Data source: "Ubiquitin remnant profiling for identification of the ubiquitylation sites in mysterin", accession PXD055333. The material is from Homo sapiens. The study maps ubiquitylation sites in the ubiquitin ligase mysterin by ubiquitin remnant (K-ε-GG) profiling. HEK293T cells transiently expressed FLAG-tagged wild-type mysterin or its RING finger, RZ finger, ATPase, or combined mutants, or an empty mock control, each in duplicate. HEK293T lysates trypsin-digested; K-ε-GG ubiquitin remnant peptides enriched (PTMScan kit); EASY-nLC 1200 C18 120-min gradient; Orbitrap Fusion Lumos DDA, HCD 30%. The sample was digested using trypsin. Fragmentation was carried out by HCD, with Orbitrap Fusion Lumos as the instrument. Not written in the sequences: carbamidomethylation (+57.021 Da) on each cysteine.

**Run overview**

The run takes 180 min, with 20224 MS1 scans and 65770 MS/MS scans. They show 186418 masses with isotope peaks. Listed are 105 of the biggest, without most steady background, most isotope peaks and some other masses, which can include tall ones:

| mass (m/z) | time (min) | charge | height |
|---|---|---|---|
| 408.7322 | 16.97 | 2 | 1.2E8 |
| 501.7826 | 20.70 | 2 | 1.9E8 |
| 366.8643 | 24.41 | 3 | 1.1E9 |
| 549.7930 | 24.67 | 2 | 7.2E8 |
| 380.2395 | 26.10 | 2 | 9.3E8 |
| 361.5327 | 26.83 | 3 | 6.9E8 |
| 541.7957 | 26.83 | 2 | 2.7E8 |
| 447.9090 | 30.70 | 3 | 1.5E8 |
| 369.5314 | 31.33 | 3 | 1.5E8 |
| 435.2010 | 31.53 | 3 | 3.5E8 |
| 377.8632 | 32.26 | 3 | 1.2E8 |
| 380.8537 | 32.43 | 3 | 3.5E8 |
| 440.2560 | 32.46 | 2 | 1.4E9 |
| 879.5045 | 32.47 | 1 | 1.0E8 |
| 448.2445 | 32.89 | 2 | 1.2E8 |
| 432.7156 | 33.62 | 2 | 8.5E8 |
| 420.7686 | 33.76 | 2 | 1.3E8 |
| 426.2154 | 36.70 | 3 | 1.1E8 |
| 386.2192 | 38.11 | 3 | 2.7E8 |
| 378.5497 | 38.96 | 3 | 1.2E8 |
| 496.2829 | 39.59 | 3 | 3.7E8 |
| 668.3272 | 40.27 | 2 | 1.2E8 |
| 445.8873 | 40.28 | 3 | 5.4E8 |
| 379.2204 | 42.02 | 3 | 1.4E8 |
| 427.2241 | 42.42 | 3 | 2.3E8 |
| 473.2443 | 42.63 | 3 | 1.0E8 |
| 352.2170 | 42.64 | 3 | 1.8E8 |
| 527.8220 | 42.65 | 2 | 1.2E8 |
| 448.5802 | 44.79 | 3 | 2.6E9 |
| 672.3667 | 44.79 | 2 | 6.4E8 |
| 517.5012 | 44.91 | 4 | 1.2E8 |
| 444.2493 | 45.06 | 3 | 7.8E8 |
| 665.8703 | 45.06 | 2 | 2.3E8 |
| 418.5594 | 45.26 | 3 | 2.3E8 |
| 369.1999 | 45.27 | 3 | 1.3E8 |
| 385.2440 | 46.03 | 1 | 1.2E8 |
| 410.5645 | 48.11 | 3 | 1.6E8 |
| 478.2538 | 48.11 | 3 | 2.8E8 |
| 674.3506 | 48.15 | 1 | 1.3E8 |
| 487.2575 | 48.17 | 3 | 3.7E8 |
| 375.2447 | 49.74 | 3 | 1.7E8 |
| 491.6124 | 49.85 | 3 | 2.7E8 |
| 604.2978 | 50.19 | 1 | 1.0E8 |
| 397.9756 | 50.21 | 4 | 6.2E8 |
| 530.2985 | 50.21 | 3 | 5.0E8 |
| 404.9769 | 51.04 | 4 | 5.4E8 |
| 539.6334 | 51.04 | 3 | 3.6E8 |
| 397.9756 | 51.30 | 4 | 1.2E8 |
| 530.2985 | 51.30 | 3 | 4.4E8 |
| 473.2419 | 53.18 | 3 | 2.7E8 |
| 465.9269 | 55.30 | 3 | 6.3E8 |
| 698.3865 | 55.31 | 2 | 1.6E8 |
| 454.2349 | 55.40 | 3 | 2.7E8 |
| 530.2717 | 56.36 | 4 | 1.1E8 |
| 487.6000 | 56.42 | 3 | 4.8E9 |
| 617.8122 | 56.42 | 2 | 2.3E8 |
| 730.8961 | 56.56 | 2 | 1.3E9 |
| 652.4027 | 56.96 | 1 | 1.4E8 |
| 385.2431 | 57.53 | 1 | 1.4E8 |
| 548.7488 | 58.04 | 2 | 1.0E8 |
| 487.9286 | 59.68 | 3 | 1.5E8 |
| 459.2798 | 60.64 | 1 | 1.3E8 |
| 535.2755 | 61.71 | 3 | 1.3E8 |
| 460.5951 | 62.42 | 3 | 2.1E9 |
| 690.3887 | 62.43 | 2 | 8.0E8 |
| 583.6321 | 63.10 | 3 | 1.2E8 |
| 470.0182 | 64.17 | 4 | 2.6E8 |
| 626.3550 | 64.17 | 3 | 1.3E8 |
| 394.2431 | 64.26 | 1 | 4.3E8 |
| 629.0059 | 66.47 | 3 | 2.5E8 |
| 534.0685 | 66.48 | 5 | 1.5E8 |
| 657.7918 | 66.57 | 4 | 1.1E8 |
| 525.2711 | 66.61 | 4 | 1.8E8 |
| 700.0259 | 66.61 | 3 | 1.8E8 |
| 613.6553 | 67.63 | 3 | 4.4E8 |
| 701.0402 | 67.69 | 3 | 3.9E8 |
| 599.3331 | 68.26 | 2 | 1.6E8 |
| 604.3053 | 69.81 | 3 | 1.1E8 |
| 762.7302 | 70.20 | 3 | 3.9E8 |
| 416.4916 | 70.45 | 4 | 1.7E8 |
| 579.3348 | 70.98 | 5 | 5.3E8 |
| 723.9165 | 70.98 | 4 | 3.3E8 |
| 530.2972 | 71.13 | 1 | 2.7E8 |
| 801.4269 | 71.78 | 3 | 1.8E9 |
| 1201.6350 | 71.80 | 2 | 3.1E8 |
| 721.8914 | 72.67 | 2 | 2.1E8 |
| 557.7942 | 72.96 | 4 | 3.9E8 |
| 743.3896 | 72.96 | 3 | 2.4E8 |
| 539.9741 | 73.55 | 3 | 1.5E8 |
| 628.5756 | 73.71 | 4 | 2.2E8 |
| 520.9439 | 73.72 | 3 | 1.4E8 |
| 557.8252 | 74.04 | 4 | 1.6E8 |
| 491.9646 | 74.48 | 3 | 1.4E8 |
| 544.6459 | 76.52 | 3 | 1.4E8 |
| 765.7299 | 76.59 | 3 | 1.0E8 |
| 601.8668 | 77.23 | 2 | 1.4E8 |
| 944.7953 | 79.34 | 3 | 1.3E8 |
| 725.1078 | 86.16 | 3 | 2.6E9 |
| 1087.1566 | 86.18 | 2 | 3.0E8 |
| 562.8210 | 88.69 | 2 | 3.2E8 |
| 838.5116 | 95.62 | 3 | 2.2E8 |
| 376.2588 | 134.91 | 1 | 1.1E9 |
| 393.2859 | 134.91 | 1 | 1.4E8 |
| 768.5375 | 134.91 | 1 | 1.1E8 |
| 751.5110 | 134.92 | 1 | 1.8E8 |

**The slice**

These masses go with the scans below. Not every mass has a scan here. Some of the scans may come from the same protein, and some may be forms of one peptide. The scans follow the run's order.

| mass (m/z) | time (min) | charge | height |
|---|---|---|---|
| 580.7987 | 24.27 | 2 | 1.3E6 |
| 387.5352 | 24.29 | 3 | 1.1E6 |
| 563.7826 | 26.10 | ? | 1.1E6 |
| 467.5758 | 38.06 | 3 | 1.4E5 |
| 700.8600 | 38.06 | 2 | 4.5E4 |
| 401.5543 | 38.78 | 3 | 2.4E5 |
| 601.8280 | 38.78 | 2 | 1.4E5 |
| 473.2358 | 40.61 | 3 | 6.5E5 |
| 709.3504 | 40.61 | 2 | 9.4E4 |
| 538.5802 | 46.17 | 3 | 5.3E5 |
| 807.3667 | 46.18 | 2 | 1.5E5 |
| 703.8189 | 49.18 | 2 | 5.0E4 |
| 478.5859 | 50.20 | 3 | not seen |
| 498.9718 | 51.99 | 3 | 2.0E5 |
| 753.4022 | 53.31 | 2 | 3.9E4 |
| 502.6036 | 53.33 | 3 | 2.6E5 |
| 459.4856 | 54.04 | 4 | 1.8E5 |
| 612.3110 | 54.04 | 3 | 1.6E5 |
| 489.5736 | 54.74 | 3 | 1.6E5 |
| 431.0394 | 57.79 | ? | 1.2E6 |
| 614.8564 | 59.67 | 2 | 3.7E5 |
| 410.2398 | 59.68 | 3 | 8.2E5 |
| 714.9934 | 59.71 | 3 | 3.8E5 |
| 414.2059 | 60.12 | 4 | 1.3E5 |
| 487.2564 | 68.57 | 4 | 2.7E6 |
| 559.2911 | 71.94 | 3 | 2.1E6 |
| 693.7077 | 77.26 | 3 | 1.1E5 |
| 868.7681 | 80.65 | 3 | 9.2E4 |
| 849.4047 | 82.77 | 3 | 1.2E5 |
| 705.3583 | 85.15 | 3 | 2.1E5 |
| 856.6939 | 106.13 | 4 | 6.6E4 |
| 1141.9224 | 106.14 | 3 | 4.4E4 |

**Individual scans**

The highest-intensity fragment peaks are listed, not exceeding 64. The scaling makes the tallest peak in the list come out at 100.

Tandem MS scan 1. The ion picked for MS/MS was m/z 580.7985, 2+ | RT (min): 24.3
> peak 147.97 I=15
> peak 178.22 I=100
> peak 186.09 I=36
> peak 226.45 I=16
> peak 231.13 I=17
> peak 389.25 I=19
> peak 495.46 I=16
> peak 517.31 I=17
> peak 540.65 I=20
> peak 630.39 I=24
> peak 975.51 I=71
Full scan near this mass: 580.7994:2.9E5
Peaks accounted for: y2 389.25, y3 517.31, y4 630.39, y7 975.51, b2 186.09
Top candidate: GQSEEIQK[GG]K
Estimated probability: 0.85
Other candidates: GQSEEIQKK[GG] 0.10
The fragments leave the site open.

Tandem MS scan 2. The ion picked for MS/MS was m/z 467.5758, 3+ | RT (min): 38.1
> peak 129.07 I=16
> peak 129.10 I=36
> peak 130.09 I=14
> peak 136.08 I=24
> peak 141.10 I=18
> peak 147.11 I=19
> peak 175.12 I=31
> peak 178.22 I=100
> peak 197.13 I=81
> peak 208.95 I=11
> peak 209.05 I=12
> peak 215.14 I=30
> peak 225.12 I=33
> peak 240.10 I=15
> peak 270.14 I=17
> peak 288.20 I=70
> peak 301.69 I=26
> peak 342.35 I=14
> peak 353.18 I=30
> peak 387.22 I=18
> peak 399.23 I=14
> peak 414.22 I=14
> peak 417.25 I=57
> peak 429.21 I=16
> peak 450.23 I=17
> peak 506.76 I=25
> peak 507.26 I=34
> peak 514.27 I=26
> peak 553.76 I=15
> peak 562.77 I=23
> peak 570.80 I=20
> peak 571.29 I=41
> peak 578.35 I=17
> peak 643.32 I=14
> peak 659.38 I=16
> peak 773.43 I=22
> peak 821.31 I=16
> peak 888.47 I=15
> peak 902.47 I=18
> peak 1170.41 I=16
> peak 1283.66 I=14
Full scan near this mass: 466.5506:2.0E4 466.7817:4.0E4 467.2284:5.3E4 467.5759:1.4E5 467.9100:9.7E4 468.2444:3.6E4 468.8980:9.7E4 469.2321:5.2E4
Peaks accounted for: y1 175.12, y2 288.20, y3 417.25, y4 659.38, y5 773.43, y6 902.47, y3-H2O 399.23, y7-H2O++ 506.76, y7-NH3++ 507.26, y8-H2O++ 570.80, b2-H2O 225.12, b3-H2O 353.18, a2 215.14
Top candidate: ELQQENK[GG]ELR
Estimated probability: 0.99

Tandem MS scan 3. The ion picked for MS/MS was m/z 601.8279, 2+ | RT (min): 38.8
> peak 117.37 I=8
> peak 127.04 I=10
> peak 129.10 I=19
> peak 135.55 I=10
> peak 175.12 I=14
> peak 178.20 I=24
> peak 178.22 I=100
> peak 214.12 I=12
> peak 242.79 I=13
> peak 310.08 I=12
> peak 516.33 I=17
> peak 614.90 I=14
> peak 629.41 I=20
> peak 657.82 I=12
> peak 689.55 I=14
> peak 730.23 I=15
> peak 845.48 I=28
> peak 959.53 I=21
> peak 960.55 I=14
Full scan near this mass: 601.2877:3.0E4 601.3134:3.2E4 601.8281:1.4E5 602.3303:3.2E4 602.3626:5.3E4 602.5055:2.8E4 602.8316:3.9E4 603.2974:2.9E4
Peaks accounted for: y1 175.12, y3 516.33, y4 629.41, y6 845.48, y7 959.53
Top candidate: SGVNSELVK[GG]R
Estimated probability: 0.99

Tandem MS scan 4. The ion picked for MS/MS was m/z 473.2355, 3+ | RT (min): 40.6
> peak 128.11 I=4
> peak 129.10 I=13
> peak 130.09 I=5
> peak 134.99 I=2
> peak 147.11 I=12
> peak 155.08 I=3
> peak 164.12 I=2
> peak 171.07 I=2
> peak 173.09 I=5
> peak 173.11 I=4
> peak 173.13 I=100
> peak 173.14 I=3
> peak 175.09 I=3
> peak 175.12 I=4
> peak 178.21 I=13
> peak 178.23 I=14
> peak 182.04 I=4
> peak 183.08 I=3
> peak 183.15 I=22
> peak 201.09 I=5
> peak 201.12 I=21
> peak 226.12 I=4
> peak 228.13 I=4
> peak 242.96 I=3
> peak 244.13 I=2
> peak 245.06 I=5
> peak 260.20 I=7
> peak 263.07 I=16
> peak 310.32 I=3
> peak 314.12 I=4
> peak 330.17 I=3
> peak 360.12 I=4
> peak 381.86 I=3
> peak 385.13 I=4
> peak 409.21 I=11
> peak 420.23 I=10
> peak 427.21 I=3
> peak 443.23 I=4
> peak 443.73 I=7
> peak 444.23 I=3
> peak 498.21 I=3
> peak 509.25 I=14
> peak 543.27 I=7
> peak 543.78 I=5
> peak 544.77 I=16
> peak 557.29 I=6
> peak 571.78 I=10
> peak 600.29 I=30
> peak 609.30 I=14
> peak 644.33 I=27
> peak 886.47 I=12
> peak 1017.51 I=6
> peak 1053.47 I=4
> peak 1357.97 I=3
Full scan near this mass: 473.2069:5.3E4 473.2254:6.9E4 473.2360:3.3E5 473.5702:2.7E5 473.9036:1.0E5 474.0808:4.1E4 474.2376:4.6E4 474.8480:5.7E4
Peaks accounted for: y1 147.11, y2 260.20, y3 420.23, y4 557.29, y5 644.33, y6 886.47, y6++ 443.73, y7 1017.51, y7++ 509.25, y8++ 544.77, y9++ 609.30, y10+++ 444.23, b2 201.12, b3 330.17, y1-H2O 129.10, y1-NH3 130.09, y9-H2O++ 600.29, a2 173.13, internal-EA-CO 173.09, internal-EA-H2O 183.08, internal-EA 201.09, internal-SHC 385.13
Top candidate: SLEAMK[GG]SHCLK
Estimated probability: 0.99

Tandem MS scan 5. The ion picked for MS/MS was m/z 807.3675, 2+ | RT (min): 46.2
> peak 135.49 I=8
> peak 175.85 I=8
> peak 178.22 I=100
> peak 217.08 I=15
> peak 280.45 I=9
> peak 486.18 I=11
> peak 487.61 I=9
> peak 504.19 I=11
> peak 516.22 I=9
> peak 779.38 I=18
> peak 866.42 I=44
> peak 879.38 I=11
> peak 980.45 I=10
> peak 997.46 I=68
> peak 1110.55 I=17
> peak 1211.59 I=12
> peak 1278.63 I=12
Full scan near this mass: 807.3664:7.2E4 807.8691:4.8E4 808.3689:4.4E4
Peaks accounted for: y6 779.38, y7 866.42, y8 997.46, y9 1110.55, y10 1211.59, b2 217.08, b5-H2O 486.18
Top candidate: SEGETIMSSSMGK[GG]R
Estimated probability: 0.90

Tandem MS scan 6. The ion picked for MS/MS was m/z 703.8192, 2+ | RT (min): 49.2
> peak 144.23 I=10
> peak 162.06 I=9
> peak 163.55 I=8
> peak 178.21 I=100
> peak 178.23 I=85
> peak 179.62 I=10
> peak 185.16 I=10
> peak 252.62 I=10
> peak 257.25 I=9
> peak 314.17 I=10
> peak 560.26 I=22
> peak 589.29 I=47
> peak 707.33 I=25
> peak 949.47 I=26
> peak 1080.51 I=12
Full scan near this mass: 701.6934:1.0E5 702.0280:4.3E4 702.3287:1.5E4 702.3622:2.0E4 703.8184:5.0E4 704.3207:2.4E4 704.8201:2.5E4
Peaks accounted for: y4 560.26, y5 707.33, y6 949.47, y7 1080.51, y8++ 589.29
Top candidate: DNPMK[GG]FPCQR
Estimated probability: 0.99

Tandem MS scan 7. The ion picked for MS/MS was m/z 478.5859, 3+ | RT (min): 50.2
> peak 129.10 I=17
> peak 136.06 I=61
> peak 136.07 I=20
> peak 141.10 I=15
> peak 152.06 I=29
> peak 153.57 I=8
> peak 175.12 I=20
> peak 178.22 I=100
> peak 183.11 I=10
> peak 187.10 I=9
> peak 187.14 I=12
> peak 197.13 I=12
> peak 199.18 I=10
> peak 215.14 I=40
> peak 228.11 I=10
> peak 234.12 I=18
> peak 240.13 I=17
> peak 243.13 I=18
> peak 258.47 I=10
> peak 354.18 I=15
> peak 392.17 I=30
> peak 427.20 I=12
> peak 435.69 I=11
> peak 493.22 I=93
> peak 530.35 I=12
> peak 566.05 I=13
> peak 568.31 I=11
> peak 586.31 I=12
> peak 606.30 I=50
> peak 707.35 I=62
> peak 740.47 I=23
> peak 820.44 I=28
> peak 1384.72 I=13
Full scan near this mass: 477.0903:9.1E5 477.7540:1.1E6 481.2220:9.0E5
Peaks accounted for: y1 175.12, y3 392.17, y4 493.22, y5 606.30, y6 707.35, y6++ 354.18, y7 820.44, b2 243.13, a2 215.14
Top candidate: IEEK[GG]ITLTCGR
Estimated probability: 0.99

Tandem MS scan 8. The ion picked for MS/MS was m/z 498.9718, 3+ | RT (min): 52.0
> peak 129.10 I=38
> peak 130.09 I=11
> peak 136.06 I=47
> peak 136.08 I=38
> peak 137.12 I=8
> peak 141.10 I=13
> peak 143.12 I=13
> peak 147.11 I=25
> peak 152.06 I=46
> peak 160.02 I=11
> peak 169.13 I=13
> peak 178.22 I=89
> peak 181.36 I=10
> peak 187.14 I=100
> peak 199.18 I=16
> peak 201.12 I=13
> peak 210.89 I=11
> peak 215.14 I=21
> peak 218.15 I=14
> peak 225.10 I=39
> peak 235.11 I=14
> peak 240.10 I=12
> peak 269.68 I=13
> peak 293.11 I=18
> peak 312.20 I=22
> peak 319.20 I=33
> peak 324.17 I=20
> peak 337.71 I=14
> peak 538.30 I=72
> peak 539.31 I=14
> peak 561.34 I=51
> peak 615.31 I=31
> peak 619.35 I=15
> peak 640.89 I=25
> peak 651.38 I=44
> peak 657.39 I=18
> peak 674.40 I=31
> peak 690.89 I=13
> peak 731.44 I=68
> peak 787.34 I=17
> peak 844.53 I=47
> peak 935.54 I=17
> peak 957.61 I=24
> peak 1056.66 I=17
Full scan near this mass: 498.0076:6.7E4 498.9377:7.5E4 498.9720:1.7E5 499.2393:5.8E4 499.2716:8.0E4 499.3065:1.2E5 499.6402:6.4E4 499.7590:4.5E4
Peaks accounted for: y1 147.11, y2 218.15, y3 319.20, y4 561.34, y5++ 337.71, y6 731.44, y7 844.53, y8 957.61, y11++ 640.89, b2 215.14, b5 538.30, b6 651.38, y1-H2O 129.10, y1-NH3 130.09, y2-NH3 201.12, y5-NH3 657.39, a2 187.14, internal-SH 225.10, internal-SHV 324.17
Top candidate: TISHVIIGLK[GG]TAK
Estimated probability: 0.99

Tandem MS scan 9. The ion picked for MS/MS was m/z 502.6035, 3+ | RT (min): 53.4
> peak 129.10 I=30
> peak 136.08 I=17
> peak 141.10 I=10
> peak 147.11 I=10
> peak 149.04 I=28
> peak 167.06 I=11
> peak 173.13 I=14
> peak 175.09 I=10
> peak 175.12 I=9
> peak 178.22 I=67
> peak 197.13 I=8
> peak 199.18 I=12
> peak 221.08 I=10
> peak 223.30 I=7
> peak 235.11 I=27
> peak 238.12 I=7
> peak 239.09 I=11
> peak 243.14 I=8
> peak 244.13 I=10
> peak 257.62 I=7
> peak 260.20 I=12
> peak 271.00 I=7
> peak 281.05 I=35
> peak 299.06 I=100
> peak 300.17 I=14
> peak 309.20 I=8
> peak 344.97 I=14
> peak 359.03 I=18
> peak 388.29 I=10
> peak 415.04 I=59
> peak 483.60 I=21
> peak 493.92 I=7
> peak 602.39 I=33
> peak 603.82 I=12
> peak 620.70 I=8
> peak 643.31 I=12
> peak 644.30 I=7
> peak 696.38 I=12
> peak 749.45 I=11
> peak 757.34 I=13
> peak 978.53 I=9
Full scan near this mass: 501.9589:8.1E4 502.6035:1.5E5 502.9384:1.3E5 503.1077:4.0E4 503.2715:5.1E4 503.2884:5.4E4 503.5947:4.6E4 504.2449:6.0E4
Peaks accounted for: y1 147.11, y2 260.20, y3 388.29, y5 602.39, y6 749.45, y8 978.53, y10++ 603.82, y11+++ 483.60, b2 300.17, b5 643.31, b6 757.34, y1-H2O 129.10
Top candidate: GK[GG]EVDNFVDKLK
Estimated probability: 0.99

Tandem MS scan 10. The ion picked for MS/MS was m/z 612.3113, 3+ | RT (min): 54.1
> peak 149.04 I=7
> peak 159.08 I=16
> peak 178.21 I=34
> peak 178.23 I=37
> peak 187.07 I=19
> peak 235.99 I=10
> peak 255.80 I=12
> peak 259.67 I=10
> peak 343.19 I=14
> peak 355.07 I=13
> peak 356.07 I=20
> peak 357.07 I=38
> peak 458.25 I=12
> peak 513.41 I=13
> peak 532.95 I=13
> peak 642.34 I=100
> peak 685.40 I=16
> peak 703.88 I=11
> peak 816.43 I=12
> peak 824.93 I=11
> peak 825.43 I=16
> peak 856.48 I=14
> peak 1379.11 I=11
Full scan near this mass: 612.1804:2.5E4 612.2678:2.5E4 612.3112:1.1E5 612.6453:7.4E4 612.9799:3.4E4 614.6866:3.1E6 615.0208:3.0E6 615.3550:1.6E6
Peaks accounted for: y3 458.25, y5 642.34, y7 856.48, y11++ 703.88, y13++ 824.93, b2 187.07, a2 159.08, y13++ iso1 825.43
Top candidate: GEELK[GG]GHNTLPSPWR
Estimated probability: 0.90

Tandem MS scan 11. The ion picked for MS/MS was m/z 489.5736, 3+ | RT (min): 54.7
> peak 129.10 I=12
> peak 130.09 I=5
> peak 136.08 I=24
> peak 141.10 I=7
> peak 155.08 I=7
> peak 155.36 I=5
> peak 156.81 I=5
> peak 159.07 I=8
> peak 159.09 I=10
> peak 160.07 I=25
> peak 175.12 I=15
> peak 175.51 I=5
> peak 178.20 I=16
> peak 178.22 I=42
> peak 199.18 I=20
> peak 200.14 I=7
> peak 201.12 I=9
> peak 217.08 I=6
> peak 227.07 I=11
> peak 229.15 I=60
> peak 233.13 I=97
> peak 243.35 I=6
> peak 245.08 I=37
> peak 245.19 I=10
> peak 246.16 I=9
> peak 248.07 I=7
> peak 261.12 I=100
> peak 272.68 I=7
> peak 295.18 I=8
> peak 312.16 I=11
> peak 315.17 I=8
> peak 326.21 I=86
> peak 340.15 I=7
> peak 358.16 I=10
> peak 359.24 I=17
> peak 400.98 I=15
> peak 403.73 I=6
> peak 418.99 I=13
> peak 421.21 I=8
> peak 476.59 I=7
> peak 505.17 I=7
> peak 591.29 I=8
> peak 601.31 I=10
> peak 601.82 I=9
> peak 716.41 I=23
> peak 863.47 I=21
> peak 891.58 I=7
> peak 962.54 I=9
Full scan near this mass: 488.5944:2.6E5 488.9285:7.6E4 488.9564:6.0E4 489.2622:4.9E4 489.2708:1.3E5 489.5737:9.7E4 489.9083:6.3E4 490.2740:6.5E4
Peaks accounted for: y1 175.12, y2 246.16, y3 359.24, y5 716.41, y6 863.47, y7 962.54, b2 248.07, b4 505.17, y9-NH3++ 601.82
Top candidate: SCQEVFDK[GG]LAR
Estimated probability: 0.90

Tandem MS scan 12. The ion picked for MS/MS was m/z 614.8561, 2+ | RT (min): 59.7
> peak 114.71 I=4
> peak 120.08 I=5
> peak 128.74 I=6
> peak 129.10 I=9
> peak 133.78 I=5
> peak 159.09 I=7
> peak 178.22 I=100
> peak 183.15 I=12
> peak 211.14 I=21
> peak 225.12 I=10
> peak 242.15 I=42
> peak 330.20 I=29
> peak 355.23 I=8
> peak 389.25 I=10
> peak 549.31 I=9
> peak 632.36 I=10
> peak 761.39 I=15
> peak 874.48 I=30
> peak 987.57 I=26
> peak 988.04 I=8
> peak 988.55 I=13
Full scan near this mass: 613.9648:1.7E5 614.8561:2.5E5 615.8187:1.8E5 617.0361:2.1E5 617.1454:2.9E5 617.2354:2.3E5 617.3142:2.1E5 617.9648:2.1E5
Peaks accounted for: y2 389.25, y4 632.36, y5 761.39, y6 874.48, y7 987.57, b2 242.15, b3 355.23, y1-H2O 129.10, y8-H2O++ 549.31, b2-NH3 225.12, imm(W) 159.09
Top candidate: IQILEGWK[GG]K
Estimated probability: 0.98

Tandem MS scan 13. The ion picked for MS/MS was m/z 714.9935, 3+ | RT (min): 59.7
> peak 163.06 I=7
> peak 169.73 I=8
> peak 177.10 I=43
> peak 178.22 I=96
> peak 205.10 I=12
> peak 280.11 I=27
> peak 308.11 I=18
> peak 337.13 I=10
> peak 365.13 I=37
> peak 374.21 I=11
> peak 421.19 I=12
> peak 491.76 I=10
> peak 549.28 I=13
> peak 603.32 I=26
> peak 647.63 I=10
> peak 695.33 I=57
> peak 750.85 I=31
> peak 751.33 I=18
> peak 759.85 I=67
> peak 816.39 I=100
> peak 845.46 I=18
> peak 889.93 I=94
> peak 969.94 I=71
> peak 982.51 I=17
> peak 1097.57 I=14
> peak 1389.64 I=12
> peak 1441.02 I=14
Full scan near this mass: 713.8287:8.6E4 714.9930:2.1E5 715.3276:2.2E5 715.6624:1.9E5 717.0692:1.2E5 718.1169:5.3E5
Peaks accounted for: y6 603.32, y7 845.46, y8++ 491.76, y9++ 549.28, y11 1389.64, y11++ 695.33, y12++ 759.85, y13++ 816.39, y14++ 889.93, y15++ 969.94, b2 205.10, b3 365.13, y12-H2O++ 750.85, y12-NH3++ 751.33, a2 177.10, a3 337.13, internal-FC-CO 280.11, internal-FC 308.11, internal-CFL 421.19
Top candidate: GFCFLEYEDHK[GG]SAAQAR
Estimated probability: 0.99

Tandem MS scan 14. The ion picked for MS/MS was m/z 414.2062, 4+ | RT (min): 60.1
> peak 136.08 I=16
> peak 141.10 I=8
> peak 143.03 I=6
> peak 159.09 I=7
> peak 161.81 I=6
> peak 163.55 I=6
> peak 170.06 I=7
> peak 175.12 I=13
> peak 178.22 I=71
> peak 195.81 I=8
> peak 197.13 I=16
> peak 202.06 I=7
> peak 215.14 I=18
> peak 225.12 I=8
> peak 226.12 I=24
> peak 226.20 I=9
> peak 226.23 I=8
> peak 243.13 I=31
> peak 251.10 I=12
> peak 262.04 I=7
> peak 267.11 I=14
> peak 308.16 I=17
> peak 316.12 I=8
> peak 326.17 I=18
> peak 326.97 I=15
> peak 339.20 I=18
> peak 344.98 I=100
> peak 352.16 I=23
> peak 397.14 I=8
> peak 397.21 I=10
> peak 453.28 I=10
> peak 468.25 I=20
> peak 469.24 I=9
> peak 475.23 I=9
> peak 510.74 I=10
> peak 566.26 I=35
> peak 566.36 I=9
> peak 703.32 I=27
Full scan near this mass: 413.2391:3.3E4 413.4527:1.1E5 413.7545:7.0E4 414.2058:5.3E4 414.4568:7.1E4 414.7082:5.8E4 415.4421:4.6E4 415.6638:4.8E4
Peaks accounted for: y1 175.12, y4 566.26, y5 703.32, y5++ 352.16, y7++ 475.23, y8++ 510.74, b2-NH3 339.20, imm(Y) 136.08
Top candidate: LK[GG]DYAFVHFEDR
Estimated probability: 0.90

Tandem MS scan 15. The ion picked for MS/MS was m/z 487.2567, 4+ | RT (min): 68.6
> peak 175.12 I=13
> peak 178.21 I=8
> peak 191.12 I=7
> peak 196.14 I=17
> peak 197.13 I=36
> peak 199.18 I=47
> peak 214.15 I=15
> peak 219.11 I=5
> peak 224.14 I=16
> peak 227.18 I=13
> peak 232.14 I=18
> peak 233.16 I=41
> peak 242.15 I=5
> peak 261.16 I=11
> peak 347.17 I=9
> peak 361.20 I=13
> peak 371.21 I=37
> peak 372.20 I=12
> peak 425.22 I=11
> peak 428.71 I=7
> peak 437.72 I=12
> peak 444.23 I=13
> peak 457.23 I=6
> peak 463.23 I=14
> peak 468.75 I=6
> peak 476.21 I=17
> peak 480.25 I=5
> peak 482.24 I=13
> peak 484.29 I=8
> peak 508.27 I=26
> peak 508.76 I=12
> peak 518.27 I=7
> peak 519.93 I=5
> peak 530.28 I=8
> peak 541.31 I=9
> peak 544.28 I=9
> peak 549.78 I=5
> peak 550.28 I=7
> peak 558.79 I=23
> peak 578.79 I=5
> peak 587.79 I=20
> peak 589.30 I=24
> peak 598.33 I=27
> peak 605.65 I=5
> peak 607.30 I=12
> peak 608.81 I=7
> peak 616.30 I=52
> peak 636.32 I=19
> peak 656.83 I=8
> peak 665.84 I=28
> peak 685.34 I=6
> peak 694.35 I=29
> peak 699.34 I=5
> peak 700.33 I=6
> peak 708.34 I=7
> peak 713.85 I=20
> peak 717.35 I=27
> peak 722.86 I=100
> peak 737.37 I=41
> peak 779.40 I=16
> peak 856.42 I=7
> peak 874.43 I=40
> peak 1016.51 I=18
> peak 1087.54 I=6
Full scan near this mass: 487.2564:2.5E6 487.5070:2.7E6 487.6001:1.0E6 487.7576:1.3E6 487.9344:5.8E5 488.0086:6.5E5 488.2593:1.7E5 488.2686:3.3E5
Peaks accounted for: y1 175.12, y2 361.20, y3 508.27, y4 636.32, y5 737.37, y6 874.43, y6++ 437.72, y7++ 558.79, y8++ 616.30, y9++ 665.84, y9+++ 444.23, y10++ 694.35, y10+++ 463.23, y11++ 722.86, y11+++ 482.24, y12++ 779.40, y12+++ 519.93, b2 242.15, b12+++ 480.25, y6-H2O 856.42, y6-H2O++ 428.71, y7-H2O++ 549.78, y8-H2O++ 607.30, y9-H2O++ 656.83, y10-H2O++ 685.34, y11-H2O++ 713.85, b2-H2O 224.14, b3-H2O 371.21, b4-H2O 484.29, b5-H2O 541.31, b6-H2O 598.33, a2 214.15, internal-IF-CO 233.16, internal-IF 261.16, y7-H2O++ iso1 550.28
Top candidate: QIFLGGVDK[GG]HTQFWR
Estimated probability: 0.99

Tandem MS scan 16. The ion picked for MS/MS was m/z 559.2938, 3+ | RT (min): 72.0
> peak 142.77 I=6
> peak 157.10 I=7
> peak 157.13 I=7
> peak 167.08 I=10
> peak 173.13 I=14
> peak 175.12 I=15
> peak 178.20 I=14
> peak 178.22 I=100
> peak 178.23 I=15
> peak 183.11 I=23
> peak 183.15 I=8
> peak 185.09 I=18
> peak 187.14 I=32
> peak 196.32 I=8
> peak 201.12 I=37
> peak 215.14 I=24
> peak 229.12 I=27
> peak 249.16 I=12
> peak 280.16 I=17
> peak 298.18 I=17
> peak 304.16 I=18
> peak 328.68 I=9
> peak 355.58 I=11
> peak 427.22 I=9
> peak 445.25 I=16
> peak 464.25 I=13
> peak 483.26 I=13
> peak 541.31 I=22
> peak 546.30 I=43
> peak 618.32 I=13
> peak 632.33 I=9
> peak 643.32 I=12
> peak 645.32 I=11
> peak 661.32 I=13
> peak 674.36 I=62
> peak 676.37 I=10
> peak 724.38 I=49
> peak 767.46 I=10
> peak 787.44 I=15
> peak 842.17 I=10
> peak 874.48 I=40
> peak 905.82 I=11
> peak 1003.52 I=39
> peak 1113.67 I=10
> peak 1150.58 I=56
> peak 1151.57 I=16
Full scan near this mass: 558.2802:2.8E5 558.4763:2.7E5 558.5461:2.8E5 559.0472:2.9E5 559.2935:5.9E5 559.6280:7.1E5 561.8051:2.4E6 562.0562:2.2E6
Peaks accounted for: y1 175.12, y2 304.16, y3 546.30, y4 674.36, y5 787.44, y6 874.48, y7 1003.52, y8 1150.58, y9++ 632.33, y11++ 724.38, y11+++ 483.26, b2 229.12, y4-H2O++ 328.68, a2 201.12, a3 298.18, internal-PS-CO 157.10, internal-PS-H2O 167.08, internal-PS 185.09, internal-PSIF 445.25, internal-PSIFES 661.32
Top candidate: LDPSIFESLQK[GG]ER
Estimated probability: 0.99

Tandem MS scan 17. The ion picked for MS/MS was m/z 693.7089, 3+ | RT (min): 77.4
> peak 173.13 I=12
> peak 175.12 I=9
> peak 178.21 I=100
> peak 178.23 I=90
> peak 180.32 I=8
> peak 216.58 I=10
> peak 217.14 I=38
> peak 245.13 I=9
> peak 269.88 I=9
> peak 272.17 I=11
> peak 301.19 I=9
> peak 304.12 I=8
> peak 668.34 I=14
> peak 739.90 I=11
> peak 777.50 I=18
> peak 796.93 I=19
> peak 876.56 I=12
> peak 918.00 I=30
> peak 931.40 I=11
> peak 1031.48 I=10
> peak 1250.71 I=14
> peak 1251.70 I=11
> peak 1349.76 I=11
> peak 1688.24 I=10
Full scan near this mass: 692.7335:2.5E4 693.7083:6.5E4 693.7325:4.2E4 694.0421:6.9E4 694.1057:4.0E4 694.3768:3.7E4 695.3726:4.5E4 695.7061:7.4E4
Peaks accounted for: y3 301.19, y7 777.50, y8 876.56, y11 1250.71, y12 1349.76, y13++ 739.90, y14++ 796.93, y15++ 918.00, b2 245.13, a2 217.14
Top candidate: MIK[GG]NEVDMQVLHLLGPK
Estimated probability: 0.99

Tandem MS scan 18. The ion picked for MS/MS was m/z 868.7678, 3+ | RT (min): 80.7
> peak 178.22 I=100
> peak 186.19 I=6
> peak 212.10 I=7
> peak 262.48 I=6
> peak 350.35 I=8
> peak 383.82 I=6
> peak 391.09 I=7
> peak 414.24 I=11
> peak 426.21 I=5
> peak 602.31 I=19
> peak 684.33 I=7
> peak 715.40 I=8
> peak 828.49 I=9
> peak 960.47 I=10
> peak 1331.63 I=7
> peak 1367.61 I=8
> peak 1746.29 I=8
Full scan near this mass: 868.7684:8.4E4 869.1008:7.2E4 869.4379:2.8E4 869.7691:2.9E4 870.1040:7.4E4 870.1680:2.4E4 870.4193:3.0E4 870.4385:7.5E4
Peaks accounted for: y6 602.31, y7 715.40, y8 828.49, y12 1331.63, b8 960.47, internal-DCD 391.09
Top candidate: AK[GG]PYEGSILEADCDILIPAASEK
Estimated probability: 0.60

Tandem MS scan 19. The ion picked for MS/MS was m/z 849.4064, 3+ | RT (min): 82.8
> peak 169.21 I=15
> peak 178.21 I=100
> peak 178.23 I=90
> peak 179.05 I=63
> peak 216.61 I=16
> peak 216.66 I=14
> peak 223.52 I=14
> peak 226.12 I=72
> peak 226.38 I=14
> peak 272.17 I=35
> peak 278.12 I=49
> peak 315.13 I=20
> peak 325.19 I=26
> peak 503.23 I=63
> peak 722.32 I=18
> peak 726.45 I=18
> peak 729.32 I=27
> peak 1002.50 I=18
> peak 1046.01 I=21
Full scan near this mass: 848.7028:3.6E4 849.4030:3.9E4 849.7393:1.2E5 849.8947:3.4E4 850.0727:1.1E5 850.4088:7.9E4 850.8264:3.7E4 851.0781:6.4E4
Peaks accounted for: y1 179.05, y2 278.12, y4 503.23, y6 729.32, b3 315.13, internal-PQV 325.19
Top candidate: QDAFLLSK[GG]GLQVGGCEPEPQVC
Estimated probability: 0.60

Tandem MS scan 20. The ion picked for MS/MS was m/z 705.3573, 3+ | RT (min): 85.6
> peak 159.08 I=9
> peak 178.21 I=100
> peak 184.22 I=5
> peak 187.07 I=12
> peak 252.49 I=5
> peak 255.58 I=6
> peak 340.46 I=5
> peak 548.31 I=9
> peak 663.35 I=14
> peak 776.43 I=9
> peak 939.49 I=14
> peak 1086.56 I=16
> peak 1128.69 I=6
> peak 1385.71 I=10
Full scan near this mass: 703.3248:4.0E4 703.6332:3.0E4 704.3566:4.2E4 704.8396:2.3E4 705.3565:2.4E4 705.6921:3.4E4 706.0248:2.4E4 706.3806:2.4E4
Peaks accounted for: y4 548.31, y5 663.35, y6 776.43, y7 939.49, y8 1086.56, y10 1385.71, b2 187.07, a2 159.08
Top candidate: DAASGEVVGK[GG]FYLDLYPR
Estimated probability: 0.90

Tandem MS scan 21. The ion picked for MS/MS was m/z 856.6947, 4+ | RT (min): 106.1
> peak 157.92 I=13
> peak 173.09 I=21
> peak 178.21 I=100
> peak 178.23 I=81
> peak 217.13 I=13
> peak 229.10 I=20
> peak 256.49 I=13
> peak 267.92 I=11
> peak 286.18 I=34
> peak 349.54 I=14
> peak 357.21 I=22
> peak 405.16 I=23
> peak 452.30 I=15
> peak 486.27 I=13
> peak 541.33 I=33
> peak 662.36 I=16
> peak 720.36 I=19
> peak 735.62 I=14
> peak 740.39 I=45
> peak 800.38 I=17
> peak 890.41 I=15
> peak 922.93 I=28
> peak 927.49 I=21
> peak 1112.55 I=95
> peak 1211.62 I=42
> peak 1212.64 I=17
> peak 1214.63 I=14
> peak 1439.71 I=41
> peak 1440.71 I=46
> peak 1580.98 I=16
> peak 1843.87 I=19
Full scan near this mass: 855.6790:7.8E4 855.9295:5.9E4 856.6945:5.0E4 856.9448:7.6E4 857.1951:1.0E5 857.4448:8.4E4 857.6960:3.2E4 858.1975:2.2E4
Peaks accounted for: y6 740.39, y10 1112.55, y11 1211.62, y13 1439.71, y13++ 720.36, y14++ 800.38, y16 1843.87, b2 173.09, b3 286.18, b4 357.21, b6 541.33, internal-PM 229.10, internal-PFC 405.16, internal-GSK[GG]V 486.27, y13 iso1 1440.71
Top candidate: TALALAIAQELGSK[GG]VPFCPMVGSEVYSTEIK
Estimated probability: 0.90

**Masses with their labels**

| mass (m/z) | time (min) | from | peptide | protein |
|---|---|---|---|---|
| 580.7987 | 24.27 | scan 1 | GQSEEIQK[GG]K (site uncertain) | RPL24 |
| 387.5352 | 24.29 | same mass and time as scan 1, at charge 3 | GQSEEIQK[GG]K (site uncertain) | RPL24 |
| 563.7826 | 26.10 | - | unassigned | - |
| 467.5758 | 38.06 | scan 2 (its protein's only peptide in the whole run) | ELQQENK[GG]ELR | FGFR1OP2 (rests on one peptide) |
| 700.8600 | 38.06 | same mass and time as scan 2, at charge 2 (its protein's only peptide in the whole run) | ELQQENK[GG]ELR | FGFR1OP2 (rests on one peptide) |
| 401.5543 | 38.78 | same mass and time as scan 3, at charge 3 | SGVNSELVK[GG]R | DEK |
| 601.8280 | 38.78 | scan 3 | SGVNSELVK[GG]R | DEK |
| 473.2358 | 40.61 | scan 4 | SLEAMK[GG]SHCLK | OARD1 |
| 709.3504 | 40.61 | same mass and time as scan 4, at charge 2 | SLEAMK[GG]SHCLK | OARD1 |
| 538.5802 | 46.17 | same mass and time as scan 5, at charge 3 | SEGETIMSSSMGK[GG]R | ARCN1 |
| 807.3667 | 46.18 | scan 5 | SEGETIMSSSMGK[GG]R | ARCN1 |
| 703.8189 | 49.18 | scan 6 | DNPMK[GG]FPCQR | C3 of Bos taurus, a contaminant |
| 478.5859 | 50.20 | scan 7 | IEEK[GG]ITLTCGR | ARCN1 |
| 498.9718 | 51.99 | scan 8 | TISHVIIGLK[GG]TAK | RUVBL1 |
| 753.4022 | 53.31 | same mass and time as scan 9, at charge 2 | GK[GG]EVDNFVDKLK | ARCN1 |
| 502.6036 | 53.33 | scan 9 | GK[GG]EVDNFVDKLK | ARCN1 |
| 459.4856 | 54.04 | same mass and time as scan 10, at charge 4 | GEELK[GG]GHNTLPSPWR | QARS1 |
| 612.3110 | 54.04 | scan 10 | GEELK[GG]GHNTLPSPWR | QARS1 |
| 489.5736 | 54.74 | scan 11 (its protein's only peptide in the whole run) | SCQEVFDK[GG]LAR | B4GAT1 (rests on one peptide) |
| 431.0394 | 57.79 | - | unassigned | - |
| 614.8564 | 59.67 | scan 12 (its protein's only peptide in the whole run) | IQILEGWK[GG]K | NQO1 (rests on one peptide) |
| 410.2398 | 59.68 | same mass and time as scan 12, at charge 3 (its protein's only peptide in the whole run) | IQILEGWK[GG]K | NQO1 (rests on one peptide) |
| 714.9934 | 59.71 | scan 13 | GFCFLEYEDHK[GG]SAAQAR | HNRNPR |
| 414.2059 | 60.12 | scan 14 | LK[GG]DYAFVHFEDR | HNRNPR |
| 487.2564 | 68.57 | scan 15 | QIFLGGVDK[GG]HTQFWR | SLC25A6 |
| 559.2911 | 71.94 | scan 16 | LDPSIFESLQK[GG]ER | RUVBL1 |
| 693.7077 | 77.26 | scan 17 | MIK[GG]NEVDMQVLHLLGPK | QARS1 |
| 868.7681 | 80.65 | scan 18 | AK[GG]PYEGSILEADCDILIPAASEK (uncertain) | GLUD1, if the peptide is right |
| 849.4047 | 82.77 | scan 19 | QDAFLLSK[GG]GLQVGGCEPEPQVC (uncertain) | THOP1, if the peptide is right |
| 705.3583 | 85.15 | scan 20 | DAASGEVVGK[GG]FYLDLYPR | THOP1 |
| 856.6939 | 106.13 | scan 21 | TALALAIAQELGSK[GG]VPFCPMVGSEVYSTEIK | RUVBL1 |
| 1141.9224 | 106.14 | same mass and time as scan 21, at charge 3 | TALALAIAQELGSK[GG]VPFCPMVGSEVYSTEIK | RUVBL1 |

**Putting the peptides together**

- Scans 5, 7 and 9: 3 peptides of Coatomer subunit delta (ARCN1, P48444). These scans cover residues 232-257 and 278-288 of its 511 residues.
- Scans 8, 16 and 21: 3 peptides of RuvB-like 1 (RUVBL1, Q9Y265). These scans cover residues 77-107, 153-165 and 172-184 of its 456 residues.
- Scans 10 and 17: 2 peptides of Glutamine--tRNA ligase (QARS1, P47897). These scans cover residues 164-180 and 362-376 of its 775 residues.
- Scans 13 and 14: 2 peptides of Heterogeneous nuclear ribonucleoprotein R (HNRNPR, O43390). These scans cover residues 290-306 and 373-384 of its 633 residues.